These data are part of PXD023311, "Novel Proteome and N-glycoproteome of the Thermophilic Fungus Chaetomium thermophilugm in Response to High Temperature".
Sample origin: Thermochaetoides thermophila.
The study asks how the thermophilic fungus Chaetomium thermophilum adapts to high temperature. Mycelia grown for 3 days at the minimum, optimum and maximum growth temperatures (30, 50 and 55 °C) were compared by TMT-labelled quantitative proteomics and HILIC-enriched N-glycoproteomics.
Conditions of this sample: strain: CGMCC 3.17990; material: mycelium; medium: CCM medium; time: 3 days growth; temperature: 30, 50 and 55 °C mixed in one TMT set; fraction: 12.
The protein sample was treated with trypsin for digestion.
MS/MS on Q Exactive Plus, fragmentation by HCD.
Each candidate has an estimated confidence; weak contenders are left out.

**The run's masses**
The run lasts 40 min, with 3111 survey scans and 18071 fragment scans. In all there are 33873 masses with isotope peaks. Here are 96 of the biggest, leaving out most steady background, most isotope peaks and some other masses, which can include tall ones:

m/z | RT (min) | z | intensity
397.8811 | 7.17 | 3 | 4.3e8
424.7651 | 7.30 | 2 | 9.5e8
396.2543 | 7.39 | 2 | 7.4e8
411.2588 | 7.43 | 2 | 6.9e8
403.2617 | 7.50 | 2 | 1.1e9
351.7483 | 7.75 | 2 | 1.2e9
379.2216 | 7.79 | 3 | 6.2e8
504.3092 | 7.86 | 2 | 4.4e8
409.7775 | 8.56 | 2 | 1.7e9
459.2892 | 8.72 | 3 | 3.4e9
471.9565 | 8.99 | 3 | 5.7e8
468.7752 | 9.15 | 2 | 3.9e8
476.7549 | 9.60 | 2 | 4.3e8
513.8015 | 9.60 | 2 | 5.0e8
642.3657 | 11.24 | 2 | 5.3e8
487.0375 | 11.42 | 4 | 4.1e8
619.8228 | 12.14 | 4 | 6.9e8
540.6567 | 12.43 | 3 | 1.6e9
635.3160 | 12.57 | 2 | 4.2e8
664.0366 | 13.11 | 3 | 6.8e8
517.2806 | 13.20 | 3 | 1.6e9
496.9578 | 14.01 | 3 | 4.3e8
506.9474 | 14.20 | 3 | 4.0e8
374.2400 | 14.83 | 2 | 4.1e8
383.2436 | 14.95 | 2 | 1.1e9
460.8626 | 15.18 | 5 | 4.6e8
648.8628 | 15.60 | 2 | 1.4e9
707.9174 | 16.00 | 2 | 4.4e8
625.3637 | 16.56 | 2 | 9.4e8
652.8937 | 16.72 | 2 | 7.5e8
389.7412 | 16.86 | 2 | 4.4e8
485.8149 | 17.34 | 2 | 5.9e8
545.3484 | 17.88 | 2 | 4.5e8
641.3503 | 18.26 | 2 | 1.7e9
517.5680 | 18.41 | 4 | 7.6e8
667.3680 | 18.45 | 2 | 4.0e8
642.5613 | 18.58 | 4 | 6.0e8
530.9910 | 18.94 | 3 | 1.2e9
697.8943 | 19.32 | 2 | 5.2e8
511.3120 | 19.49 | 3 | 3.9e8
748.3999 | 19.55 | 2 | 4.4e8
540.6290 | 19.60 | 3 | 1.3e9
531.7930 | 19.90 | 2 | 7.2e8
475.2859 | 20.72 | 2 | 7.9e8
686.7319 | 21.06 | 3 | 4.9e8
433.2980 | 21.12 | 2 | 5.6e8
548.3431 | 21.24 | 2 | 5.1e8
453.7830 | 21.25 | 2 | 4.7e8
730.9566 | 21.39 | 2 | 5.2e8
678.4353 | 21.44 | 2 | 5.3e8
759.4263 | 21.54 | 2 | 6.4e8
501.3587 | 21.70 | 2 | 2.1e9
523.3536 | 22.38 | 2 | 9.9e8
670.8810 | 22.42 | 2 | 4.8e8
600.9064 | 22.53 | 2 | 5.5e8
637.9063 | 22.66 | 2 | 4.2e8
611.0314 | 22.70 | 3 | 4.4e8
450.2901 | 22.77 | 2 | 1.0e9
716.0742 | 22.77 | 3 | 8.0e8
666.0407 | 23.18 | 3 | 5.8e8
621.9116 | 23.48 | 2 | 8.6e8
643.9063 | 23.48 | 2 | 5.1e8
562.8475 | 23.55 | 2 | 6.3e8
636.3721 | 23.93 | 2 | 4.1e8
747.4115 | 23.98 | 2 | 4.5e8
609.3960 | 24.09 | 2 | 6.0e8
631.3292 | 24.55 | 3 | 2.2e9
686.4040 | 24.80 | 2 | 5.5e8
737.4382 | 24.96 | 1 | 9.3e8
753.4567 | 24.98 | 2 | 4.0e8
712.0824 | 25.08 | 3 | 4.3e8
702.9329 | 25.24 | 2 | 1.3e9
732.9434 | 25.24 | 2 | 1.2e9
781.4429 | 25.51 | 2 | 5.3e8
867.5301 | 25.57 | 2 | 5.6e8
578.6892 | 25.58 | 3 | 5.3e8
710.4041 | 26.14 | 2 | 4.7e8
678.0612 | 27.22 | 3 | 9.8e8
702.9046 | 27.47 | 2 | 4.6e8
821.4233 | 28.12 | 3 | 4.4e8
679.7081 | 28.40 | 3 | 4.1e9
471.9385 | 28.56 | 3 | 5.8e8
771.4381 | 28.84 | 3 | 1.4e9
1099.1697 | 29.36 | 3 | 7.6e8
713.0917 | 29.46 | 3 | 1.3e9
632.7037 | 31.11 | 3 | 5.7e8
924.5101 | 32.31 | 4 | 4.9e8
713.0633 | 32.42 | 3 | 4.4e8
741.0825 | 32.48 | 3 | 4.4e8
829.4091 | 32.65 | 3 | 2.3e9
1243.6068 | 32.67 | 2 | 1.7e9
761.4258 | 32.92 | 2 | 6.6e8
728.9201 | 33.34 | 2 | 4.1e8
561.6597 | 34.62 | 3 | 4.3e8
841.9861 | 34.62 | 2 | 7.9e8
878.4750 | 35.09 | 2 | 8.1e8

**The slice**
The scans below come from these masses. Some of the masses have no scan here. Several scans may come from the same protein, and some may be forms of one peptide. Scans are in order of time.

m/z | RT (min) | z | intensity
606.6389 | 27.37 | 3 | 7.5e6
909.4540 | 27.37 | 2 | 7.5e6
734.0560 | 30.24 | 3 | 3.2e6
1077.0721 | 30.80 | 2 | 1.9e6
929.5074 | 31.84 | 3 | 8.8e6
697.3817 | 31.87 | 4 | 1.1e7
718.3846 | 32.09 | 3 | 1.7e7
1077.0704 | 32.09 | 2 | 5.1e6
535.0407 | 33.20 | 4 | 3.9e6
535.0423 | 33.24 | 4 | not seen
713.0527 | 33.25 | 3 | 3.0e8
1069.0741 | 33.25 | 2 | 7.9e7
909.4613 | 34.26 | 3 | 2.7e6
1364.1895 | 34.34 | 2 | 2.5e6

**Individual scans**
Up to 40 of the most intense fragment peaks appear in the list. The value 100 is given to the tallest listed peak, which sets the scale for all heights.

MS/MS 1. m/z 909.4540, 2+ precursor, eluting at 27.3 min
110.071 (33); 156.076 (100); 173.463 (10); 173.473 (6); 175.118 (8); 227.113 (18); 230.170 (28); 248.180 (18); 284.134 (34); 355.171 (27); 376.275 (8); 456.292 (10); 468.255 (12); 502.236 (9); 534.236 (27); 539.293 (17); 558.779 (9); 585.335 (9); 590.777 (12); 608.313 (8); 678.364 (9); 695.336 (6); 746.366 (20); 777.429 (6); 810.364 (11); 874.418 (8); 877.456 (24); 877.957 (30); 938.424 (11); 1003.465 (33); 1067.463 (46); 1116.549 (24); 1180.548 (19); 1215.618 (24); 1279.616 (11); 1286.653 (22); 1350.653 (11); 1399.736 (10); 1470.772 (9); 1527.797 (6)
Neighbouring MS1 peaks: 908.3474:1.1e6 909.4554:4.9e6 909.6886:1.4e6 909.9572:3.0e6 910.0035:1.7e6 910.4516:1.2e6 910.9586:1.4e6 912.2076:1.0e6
Ranked matches:
1) [TMT6plex]-M[Oxidation]GFNDQEIVALAGAH 99%
From: Peroxidase (CTHT_0054130, G0SBM7, Chaetomium thermophilum)
Fragment ions: y(1) = 156.08, y(2) = 227.11, y(3) = 284.13, y(4) = 355.17, y(5) = 468.26, y(6) = 539.29, b(4) = 695.34, b(5) = 810.36, b(6) = 938.42, b(7) = 1067.46, b(8) = 1180.55, b(9) = 1279.62, b(10) = 1350.65, b(5)-64 = 746.37, b(6)-64 = 874.42, b(7)-64 = 1003.47, b(8)-64 = 1116.55, b(9)-64 = 1215.62, b(10)-64 = 1286.65, b(11)-64 = 1399.74, b(12)-64 = 1470.77, b(13)-64 = 1527.80, parent-64(2+) = 877.46, imm. H = 110.07, cleaved tag = 230.17, parent-64(2+) isotope = 877.96

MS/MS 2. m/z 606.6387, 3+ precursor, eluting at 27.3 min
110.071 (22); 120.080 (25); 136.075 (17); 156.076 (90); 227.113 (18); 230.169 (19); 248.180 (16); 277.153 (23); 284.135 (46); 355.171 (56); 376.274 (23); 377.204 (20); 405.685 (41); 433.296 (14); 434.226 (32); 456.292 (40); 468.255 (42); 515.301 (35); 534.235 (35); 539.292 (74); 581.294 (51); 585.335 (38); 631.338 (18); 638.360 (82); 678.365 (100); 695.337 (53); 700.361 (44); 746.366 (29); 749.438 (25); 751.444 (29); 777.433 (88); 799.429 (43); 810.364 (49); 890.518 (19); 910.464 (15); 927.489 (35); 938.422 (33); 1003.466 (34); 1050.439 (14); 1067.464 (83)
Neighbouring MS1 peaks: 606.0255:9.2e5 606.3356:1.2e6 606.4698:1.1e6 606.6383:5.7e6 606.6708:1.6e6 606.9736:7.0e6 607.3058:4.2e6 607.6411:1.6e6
The same neutral mass as scan 1, at another charge and at about the same time. The peaks in common include scan 1's b(6), b(7), y(1), y(2), y(3), y(4), y(5) and y(6).
Ranked matches:
1) [TMT6plex]-M[Oxidation]GFNDQEIVALAGAH 99%
From: Peroxidase (CTHT_0054130, G0SBM7, Chaetomium thermophilum)
Fragment ions: y(1) = 156.08, y(2) = 227.11, y(3) = 284.14, y(4) = 355.17, y(5) = 468.26, y(6) = 539.29, y(7) = 638.36, y(8) = 751.44, b(1) = 377.20, b(2) = 434.23, b(3) = 581.29, b(4) = 695.34, b(5) = 810.36, b(6) = 938.42, b(7) = 1067.46, b(4)-64 = 631.34, b(5)-64 = 746.37, b(7)-64 = 1003.47, b(7)-17 = 1050.44, imm. H = 110.07, imm. F = 120.08, cleaved tag = 230.17

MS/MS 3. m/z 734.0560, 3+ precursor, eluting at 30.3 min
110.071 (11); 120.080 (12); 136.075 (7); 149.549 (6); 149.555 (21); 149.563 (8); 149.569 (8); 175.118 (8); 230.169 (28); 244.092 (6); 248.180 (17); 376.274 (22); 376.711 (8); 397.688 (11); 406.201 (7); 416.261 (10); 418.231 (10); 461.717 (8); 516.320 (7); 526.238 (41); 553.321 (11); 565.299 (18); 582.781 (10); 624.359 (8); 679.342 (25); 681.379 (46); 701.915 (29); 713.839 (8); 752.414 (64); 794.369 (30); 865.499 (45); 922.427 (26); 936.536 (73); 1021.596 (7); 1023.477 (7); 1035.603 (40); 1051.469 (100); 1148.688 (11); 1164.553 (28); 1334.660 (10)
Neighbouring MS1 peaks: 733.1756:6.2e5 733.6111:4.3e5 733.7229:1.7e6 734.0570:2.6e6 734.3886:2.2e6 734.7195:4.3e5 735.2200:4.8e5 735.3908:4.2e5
Ranked matches:
1) [TMT6plex]-MGFNDQEIVALAGAHALGR picked at isotope +1 99%
From: Peroxidase (CTHT_0054130, G0SBM7, Chaetomium thermophilum)
Fragment ions: y(1) = 175.12, y(4) = 416.26, y(5) = 553.32, y(6) = 624.36, y(7) = 681.38, y(8) = 752.41, y(8)(2+) = 376.71, y(9) = 865.50, y(10) = 936.54, y(11) = 1035.60, y(12) = 1148.69, b(2) = 418.23, b(3) = 565.30, b(4) = 679.34, b(5) = 794.37, b(6) = 922.43, b(7) = 1051.47, b(8) = 1164.55, b(10) = 1334.66, a(7) = 1023.48, DQ internal = 244.09, imm. H = 110.07, imm. F = 120.08, cleaved tag = 230.17

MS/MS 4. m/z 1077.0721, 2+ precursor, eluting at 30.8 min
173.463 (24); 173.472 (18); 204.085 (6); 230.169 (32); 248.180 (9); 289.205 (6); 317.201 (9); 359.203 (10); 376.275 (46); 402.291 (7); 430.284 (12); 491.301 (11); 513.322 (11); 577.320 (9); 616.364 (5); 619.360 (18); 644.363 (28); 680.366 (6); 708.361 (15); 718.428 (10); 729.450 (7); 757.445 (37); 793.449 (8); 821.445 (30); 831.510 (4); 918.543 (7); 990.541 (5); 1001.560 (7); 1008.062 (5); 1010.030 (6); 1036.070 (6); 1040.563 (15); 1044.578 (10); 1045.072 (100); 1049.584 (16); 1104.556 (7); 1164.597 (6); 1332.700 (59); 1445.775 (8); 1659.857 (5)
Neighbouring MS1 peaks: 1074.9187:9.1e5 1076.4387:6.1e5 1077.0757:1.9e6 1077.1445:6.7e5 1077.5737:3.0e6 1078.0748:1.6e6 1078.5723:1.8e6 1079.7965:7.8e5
Ranked matches:
1) [TMT6plex]-SLM[Oxidation]MLPADMSLVQDK[TMT6plex] 95%
From: Peroxidase (CTHT_0054130, G0SBM7, Chaetomium thermophilum)
Fragment ions: y(1) = 376.28, y(2) = 491.30, y(3) = 619.36, y(4) = 718.43, y(5) = 831.51, y(6) = 918.54, y(7) = 1049.58, y(10) = 1332.70, y(11) = 1445.78, b(1) = 317.20, b(2) = 430.28, b(3) = 577.32, b(4) = 708.36, b(5) = 821.45, b(8) = 1104.56, y(13)-64 = 1659.86, b(3)-64 = 513.32, b(4)-64 = 644.36, b(5)-64 = 757.45, b(8)-64 = 1040.56, a(1) = 289.21, a(2) = 402.29, a(4) = 680.37, a(5) = 793.45, parent-64(2+) = 1045.07, cleaved tag = 230.17

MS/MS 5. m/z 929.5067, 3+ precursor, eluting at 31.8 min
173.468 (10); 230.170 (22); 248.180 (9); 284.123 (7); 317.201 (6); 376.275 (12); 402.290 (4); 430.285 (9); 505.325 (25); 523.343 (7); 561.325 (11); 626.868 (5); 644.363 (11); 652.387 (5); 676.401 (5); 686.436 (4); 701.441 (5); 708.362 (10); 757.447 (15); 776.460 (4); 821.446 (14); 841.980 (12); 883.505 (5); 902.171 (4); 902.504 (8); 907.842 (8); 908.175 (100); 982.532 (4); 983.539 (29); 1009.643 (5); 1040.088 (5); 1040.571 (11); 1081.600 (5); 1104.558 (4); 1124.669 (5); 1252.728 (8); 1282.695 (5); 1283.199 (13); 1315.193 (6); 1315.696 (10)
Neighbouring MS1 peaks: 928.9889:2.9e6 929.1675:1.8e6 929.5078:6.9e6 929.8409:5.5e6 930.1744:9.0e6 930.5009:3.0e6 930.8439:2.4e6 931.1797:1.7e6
Relative to scan 4, the neutral mass is about 633.37 Da heavier. Recurring here: scan 4's b(1), b(2), b(4), b(5), b(8) and y(1). Moved by the same mass: that scan's y(2) to 1124.67 (y(5) here), y(3) to 1252.73 (y(6) here).
Ranked matches:
1) [TMT6plex]-SLMM[Oxidation]LPADMSLVQDK[TMT6plex]EFK[TMT6plex] 95%
From: Peroxidase (CTHT_0054130, G0SBM7, Chaetomium thermophilum)
Fragment ions: y(1) = 376.28, y(2) = 523.34, y(3) = 652.39, y(4) = 1009.64, y(4)(2+) = 505.33, y(5) = 1124.67, y(6) = 1252.73, y(6)(2+) = 626.87, y(7)(2+) = 676.40, y(9)(2+) = 776.46, y(10)(2+) = 841.98, y(13)(2+) = 983.54, y(14)(2+) = 1040.09, b(1) = 317.20, b(2) = 430.29, b(3) = 561.33, b(4) = 708.36, b(5) = 821.45, b(8) = 1104.56, b(4)-64 = 644.36, b(5)-64 = 757.45, a(2) = 402.29, parent-64(3+) = 908.18, PAD internal = 284.12, cleaved tag = 230.17

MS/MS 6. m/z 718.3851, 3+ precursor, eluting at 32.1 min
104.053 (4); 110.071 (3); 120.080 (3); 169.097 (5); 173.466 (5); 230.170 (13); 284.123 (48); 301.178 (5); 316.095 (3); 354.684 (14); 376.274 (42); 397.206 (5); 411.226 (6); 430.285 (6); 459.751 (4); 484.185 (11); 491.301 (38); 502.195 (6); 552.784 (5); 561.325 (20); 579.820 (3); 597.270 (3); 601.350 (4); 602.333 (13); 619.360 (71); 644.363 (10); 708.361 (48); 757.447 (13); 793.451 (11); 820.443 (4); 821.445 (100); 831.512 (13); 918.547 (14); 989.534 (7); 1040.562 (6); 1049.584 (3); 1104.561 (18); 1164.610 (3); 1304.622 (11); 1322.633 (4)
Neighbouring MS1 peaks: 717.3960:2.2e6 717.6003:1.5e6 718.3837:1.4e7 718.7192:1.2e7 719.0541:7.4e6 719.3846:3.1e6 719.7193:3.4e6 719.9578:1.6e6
Same neutral mass as scan 4, in a different charge state. A modification may sit on another residue here, which would move the fragments between the two sites. The peaks in common include scan 4's b(5), b(8), y(1), y(2), y(3), y(5), y(6) and y(7).
Ranked matches:
1) [TMT6plex]-SLMM[Oxidation]LPADMSLVQDK[TMT6plex] 99%
From: Peroxidase (CTHT_0054130, G0SBM7, Chaetomium thermophilum)
Fragment ions: y(1) = 376.27, y(2) = 491.30, y(3) = 619.36, y(5) = 831.51, y(6) = 918.55, y(7) = 1049.58, y(8) = 1164.61, b(2) = 430.29, b(3) = 561.33, b(4) = 708.36, b(5) = 821.45, b(7) = 989.53, b(8) = 1104.56, b(10) = 1322.63, y(3)-18 = 601.35, y(3)-17 = 602.33, y(3)-18(2+) = 301.18, b(4)-64 = 644.36, b(5)-64 = 757.45, b(8)-64 = 1040.56, b(10)-18 = 1304.62, a(5) = 793.45, PA internal = 169.10, PAD internal = 284.12, LPAD internal = 397.21, PADMS internal = 502.20, imm. M = 104.05, cleaved tag = 230.17

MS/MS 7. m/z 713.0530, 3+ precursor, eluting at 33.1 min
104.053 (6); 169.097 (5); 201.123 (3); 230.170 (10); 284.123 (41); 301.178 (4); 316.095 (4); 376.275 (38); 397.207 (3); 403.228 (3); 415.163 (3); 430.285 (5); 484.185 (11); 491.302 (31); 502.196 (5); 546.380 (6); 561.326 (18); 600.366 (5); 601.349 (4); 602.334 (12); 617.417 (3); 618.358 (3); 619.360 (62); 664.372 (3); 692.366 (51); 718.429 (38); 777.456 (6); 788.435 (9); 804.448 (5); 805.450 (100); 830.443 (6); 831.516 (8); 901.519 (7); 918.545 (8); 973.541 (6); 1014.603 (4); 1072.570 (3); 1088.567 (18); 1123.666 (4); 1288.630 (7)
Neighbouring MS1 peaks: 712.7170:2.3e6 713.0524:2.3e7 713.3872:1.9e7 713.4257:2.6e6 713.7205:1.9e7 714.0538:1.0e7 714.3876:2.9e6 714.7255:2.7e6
Compared with scan 4, this peptide measures about 15.99 Da lighter. Recurring here: that scan's b(2), y(1), y(2), y(3), y(4), y(5) and y(6). Shifted by that mass: that scan's b(3) to 561.33, b(4) to 692.37, b(5) to 805.45, b(8) to 1088.57.
Ranked matches:
1) [TMT6plex]-SLMMLPADMSLVQDK[TMT6plex] 99%
From: Peroxidase (CTHT_0054130, G0SBM7, Chaetomium thermophilum)
Fragment ions: y(1) = 376.28, y(2) = 491.30, y(3) = 619.36, y(4) = 718.43, y(5) = 831.52, y(6) = 918.55, b(2) = 430.29, b(3) = 561.33, b(4) = 692.37, b(5) = 805.45, b(7) = 973.54, b(8) = 1088.57, y(3)-18 = 601.35, y(3)-17 = 602.33, y(3)-18(2+) = 301.18, y(6)-17 = 901.52, b(10)-18 = 1288.63, a(4) = 664.37, a(5) = 777.46, PA internal = 169.10, SL internal = 201.12, PAD internal = 284.12, LPAD internal = 397.21, PADM internal = 415.16, PADMS internal = 502.20, imm. M = 104.05, cleaved tag = 230.17
Likely also present: [TMT6plex]-GSLVEDIEIGDYAGIK[TMT6plex] [z=3] - y(3) = 546.38, y(4) = 617.42, b(6) = 830.44, b(8) = 1072.57

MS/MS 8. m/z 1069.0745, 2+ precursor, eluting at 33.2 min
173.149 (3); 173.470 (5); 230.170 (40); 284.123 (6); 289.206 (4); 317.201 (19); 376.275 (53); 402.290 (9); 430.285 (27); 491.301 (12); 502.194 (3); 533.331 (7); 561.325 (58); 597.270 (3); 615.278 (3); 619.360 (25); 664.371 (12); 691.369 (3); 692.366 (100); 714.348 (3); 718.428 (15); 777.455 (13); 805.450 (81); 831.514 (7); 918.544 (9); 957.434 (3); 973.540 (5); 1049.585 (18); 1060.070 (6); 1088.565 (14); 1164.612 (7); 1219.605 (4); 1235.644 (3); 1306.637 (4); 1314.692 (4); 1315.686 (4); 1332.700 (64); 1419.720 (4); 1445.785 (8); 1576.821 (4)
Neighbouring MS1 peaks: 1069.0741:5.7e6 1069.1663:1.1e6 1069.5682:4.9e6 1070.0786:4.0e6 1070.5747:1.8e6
Same neutral mass as scan 7, at another charge and at about the same time. The peaks in common include scan 7's b(7), b(8), y(1), y(2), y(3), y(4), y(5) and y(6).
Ranked matches:
1) [TMT6plex]-SLMMLPADMSLVQDK[TMT6plex] 99%
From: Peroxidase (CTHT_0054130, G0SBM7, Chaetomium thermophilum)
Fragment ions: y(1) = 376.28, y(2) = 491.30, y(3) = 619.36, y(4) = 718.43, y(5) = 831.51, y(6) = 918.54, y(7) = 1049.59, y(8) = 1164.61, y(9) = 1235.64, y(10) = 1332.70, y(11) = 1445.79, y(12) = 1576.82, b(1) = 317.20, b(2) = 430.29, b(3) = 561.33, b(4) = 692.37, b(5) = 805.45, b(7) = 973.54, b(8) = 1088.57, b(9) = 1219.61, b(10) = 1306.64, b(11) = 1419.72, y(10)-18 = 1314.69, a(1) = 289.21, a(2) = 402.29, a(3) = 533.33, a(4) = 664.37, a(5) = 777.46, parent-18(2+) = 1060.07, PAD internal = 284.12, PADMS internal = 502.19, PADMSL internal = 615.28, cleaved tag = 230.17, y(10)-18 isotope = 1315.69

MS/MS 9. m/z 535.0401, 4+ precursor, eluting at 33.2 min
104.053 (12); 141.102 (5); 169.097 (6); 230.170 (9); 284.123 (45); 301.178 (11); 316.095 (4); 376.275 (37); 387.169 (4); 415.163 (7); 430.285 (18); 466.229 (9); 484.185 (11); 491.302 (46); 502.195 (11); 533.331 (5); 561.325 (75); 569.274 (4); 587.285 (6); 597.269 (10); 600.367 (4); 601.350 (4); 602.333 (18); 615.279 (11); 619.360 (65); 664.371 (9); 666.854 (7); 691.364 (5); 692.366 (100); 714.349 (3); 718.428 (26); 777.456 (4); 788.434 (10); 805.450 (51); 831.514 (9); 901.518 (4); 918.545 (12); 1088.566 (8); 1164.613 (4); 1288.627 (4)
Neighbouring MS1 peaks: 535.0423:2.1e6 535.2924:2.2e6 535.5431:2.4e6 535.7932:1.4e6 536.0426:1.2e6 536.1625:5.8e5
Same neutral mass as scan 8, at another charge and at about the same time. The peaks in common include scan 8's b(8), y(1), y(2), y(3), y(4), y(5), y(6) and y(8).
Ranked matches:
1) [TMT6plex]-SLMMLPADMSLVQDK[TMT6plex] 99%
From: Peroxidase (CTHT_0054130, G0SBM7, Chaetomium thermophilum)
Fragment ions: y(1) = 376.28, y(2) = 491.30, y(3) = 619.36, y(4) = 718.43, y(5) = 831.51, y(6) = 918.55, y(8) = 1164.61, y(10)(2+) = 666.85, b(2) = 430.29, b(3) = 561.33, b(4) = 692.37, b(5) = 805.45, b(8) = 1088.57, y(3)-18 = 601.35, y(3)-17 = 602.33, y(3)-18(2+) = 301.18, y(6)-17 = 901.52, b(10)-18 = 1288.63, a(3) = 533.33, a(4) = 664.37, a(5) = 777.46, PA-28 internal = 141.10, PA internal = 169.10, PAD internal = 284.12, PADM internal = 415.16, PADMS internal = 502.20, PADMSL internal = 615.28, imm. M = 104.05, cleaved tag = 230.17

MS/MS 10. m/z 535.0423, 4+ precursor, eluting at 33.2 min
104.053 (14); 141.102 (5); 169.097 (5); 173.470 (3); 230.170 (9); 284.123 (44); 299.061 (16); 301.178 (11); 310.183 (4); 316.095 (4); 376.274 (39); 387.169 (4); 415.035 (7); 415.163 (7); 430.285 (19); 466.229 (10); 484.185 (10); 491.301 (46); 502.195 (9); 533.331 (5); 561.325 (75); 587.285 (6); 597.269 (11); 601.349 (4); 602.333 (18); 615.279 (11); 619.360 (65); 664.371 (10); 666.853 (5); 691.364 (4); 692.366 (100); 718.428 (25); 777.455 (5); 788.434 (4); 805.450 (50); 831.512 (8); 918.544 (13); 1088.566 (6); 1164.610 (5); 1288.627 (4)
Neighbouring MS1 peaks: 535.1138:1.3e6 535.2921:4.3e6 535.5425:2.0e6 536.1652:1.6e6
The same neutral mass as scan 7, in a different charge state and at about the same time. The peaks in common include that scan's b(5), b(8), y(1), y(2), y(3), y(4), y(5) and y(6).
Ranked matches:
1) [TMT6plex]-SLMMLPADMSLVQDK[TMT6plex] 99%
From: Peroxidase (CTHT_0054130, G0SBM7, Chaetomium thermophilum)
Fragment ions: y(1) = 376.27, y(2) = 491.30, y(3) = 619.36, y(3)(2+) = 310.18, y(4) = 718.43, y(5) = 831.51, y(6) = 918.54, y(8) = 1164.61, y(10)(2+) = 666.85, b(2) = 430.29, b(3) = 561.33, b(4) = 692.37, b(5) = 805.45, b(8) = 1088.57, y(3)-18 = 601.35, y(3)-17 = 602.33, y(3)-18(2+) = 301.18, b(10)-18 = 1288.63, a(3) = 533.33, a(4) = 664.37, a(5) = 777.46, PA-28 internal = 141.10, PA internal = 169.10, PAD internal = 284.12, PADM internal = 415.16, PADMS internal = 502.20, PADMSL internal = 615.28, imm. M = 104.05, cleaved tag = 230.17

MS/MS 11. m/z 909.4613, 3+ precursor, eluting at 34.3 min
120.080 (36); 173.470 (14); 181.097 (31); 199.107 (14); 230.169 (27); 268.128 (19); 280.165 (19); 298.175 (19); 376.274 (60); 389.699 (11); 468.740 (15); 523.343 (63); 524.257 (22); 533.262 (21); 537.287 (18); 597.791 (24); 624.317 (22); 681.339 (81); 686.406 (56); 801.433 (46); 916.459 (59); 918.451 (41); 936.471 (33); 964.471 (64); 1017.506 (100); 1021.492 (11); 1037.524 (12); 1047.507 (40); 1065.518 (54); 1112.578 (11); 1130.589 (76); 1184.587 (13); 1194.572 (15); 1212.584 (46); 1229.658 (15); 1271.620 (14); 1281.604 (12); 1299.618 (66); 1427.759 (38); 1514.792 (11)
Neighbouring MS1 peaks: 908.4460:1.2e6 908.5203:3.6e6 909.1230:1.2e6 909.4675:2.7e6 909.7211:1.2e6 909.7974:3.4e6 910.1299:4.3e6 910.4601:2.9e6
Ranked matches:
1) [TMT6plex]-SGYSGPWTFSPTVLTN[Deamidated]DYFK[TMT6plex] 99%
From: Peroxidase (CTHT_0054130, G0SBM7, Chaetomium thermophilum)
Fragment ions: y(1) = 376.27, y(2) = 523.34, y(3) = 686.41, y(4) = 801.43, y(5) = 916.46, y(6) = 1017.51, y(7) = 1130.59, y(8) = 1229.66, y(10) = 1427.76, y(11) = 1514.79, b(3) = 537.29, b(4) = 624.32, b(5) = 681.34, b(7) = 964.47, b(8) = 1065.52, b(9) = 1212.58, b(10) = 1299.62, y(7)-18 = 1112.58, b(8)-18 = 1047.51, b(9)-18 = 1194.57, b(10)-18 = 1281.60, a(7) = 936.47, a(8) = 1037.52, a(9) = 1184.59, a(10) = 1271.62, PT-18 internal = 181.10, PT internal = 199.11, PTV-18 internal = 280.17, PTV internal = 298.18, imm. F = 120.08, cleaved tag = 230.17

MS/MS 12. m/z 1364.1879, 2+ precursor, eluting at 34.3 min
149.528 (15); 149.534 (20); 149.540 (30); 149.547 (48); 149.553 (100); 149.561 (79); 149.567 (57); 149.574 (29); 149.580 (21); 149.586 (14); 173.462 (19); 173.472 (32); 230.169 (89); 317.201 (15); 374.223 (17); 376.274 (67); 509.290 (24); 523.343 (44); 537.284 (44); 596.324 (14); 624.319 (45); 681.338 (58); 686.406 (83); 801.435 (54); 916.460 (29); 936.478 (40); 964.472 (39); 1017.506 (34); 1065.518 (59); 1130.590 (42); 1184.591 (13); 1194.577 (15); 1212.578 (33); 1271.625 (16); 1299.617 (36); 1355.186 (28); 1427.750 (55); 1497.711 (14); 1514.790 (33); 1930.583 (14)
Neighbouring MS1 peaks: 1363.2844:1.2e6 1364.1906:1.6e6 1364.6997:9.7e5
Ranked matches:
1) [TMT6plex]-SGYSGPWTFSPTVLTN[Deamidated]DYFK[TMT6plex] picked at isotope +1 90%
From: Peroxidase (CTHT_0054130, G0SBM7, Chaetomium thermophilum)
Fragment ions: y(1) = 376.27, y(2) = 523.34, y(3) = 686.41, y(4) = 801.44, y(5) = 916.46, y(6) = 1017.51, y(7) = 1130.59, y(10) = 1427.75, y(11) = 1514.79, b(1) = 317.20, b(2) = 374.22, b(3) = 537.28, b(4) = 624.32, b(5) = 681.34, b(7) = 964.47, b(8) = 1065.52, b(9) = 1212.58, b(10) = 1299.62, b(12) = 1497.71, b(9)-18 = 1194.58, a(3) = 509.29, a(4) = 596.32, a(7) = 936.48, a(9) = 1184.59, a(10) = 1271.63, parent-17(2+) = 1355.19, cleaved tag = 230.17

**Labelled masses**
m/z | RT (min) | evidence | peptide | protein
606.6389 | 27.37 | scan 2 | [TMT6plex]-M[Oxidation]GFNDQEIVALAGAH | Peroxidase (G0SBM7)
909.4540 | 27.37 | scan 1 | [TMT6plex]-M[Oxidation]GFNDQEIVALAGAH | Peroxidase (G0SBM7)
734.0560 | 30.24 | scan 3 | [TMT6plex]-MGFNDQEIVALAGAHALGR picked at isotope +1 | Peroxidase (G0SBM7)
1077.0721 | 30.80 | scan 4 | [TMT6plex]-SLM[Oxidation]MLPADMSLVQDK[TMT6plex] | Peroxidase (G0SBM7)
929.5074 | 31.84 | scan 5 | [TMT6plex]-SLMM[Oxidation]LPADMSLVQDK[TMT6plex]EFK[TMT6plex] | Peroxidase (G0SBM7)
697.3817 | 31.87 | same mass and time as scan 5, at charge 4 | [TMT6plex]-SLMM[Oxidation]LPADMSLVQDK[TMT6plex]EFK[TMT6plex] | Peroxidase (G0SBM7)
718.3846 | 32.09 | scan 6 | [TMT6plex]-SLMM[Oxidation]LPADMSLVQDK[TMT6plex] | Peroxidase (G0SBM7)
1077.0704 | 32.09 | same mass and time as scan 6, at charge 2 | [TMT6plex]-SLMM[Oxidation]LPADMSLVQDK[TMT6plex] | Peroxidase (G0SBM7)
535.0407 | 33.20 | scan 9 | [TMT6plex]-SLMMLPADMSLVQDK[TMT6plex] | Peroxidase (G0SBM7)
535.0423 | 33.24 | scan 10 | [TMT6plex]-SLMMLPADMSLVQDK[TMT6plex] | Peroxidase (G0SBM7)
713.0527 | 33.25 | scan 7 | [TMT6plex]-SLMMLPADMSLVQDK[TMT6plex] | Peroxidase (G0SBM7)
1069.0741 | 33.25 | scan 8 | [TMT6plex]-SLMMLPADMSLVQDK[TMT6plex] | Peroxidase (G0SBM7)
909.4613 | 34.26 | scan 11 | [TMT6plex]-SGYSGPWTFSPTVLTN[Deamidated]DYFK[TMT6plex] | Peroxidase (G0SBM7)
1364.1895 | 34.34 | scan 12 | [TMT6plex]-SGYSGPWTFSPTVLTN[Deamidated]DYFK[TMT6plex] picked at isotope +1 | Peroxidase (G0SBM7)

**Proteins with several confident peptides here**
- Scans 1, 2, 3, 4, 5, 6, 7, 8, 9, 10, 11 and 12: 5 peptides of Peroxidase (CTHT_0054130, G0SBM7, Chaetomium thermophilum). These scans cover residues 225-243, 249-268 and 293-310 of its 355 residues.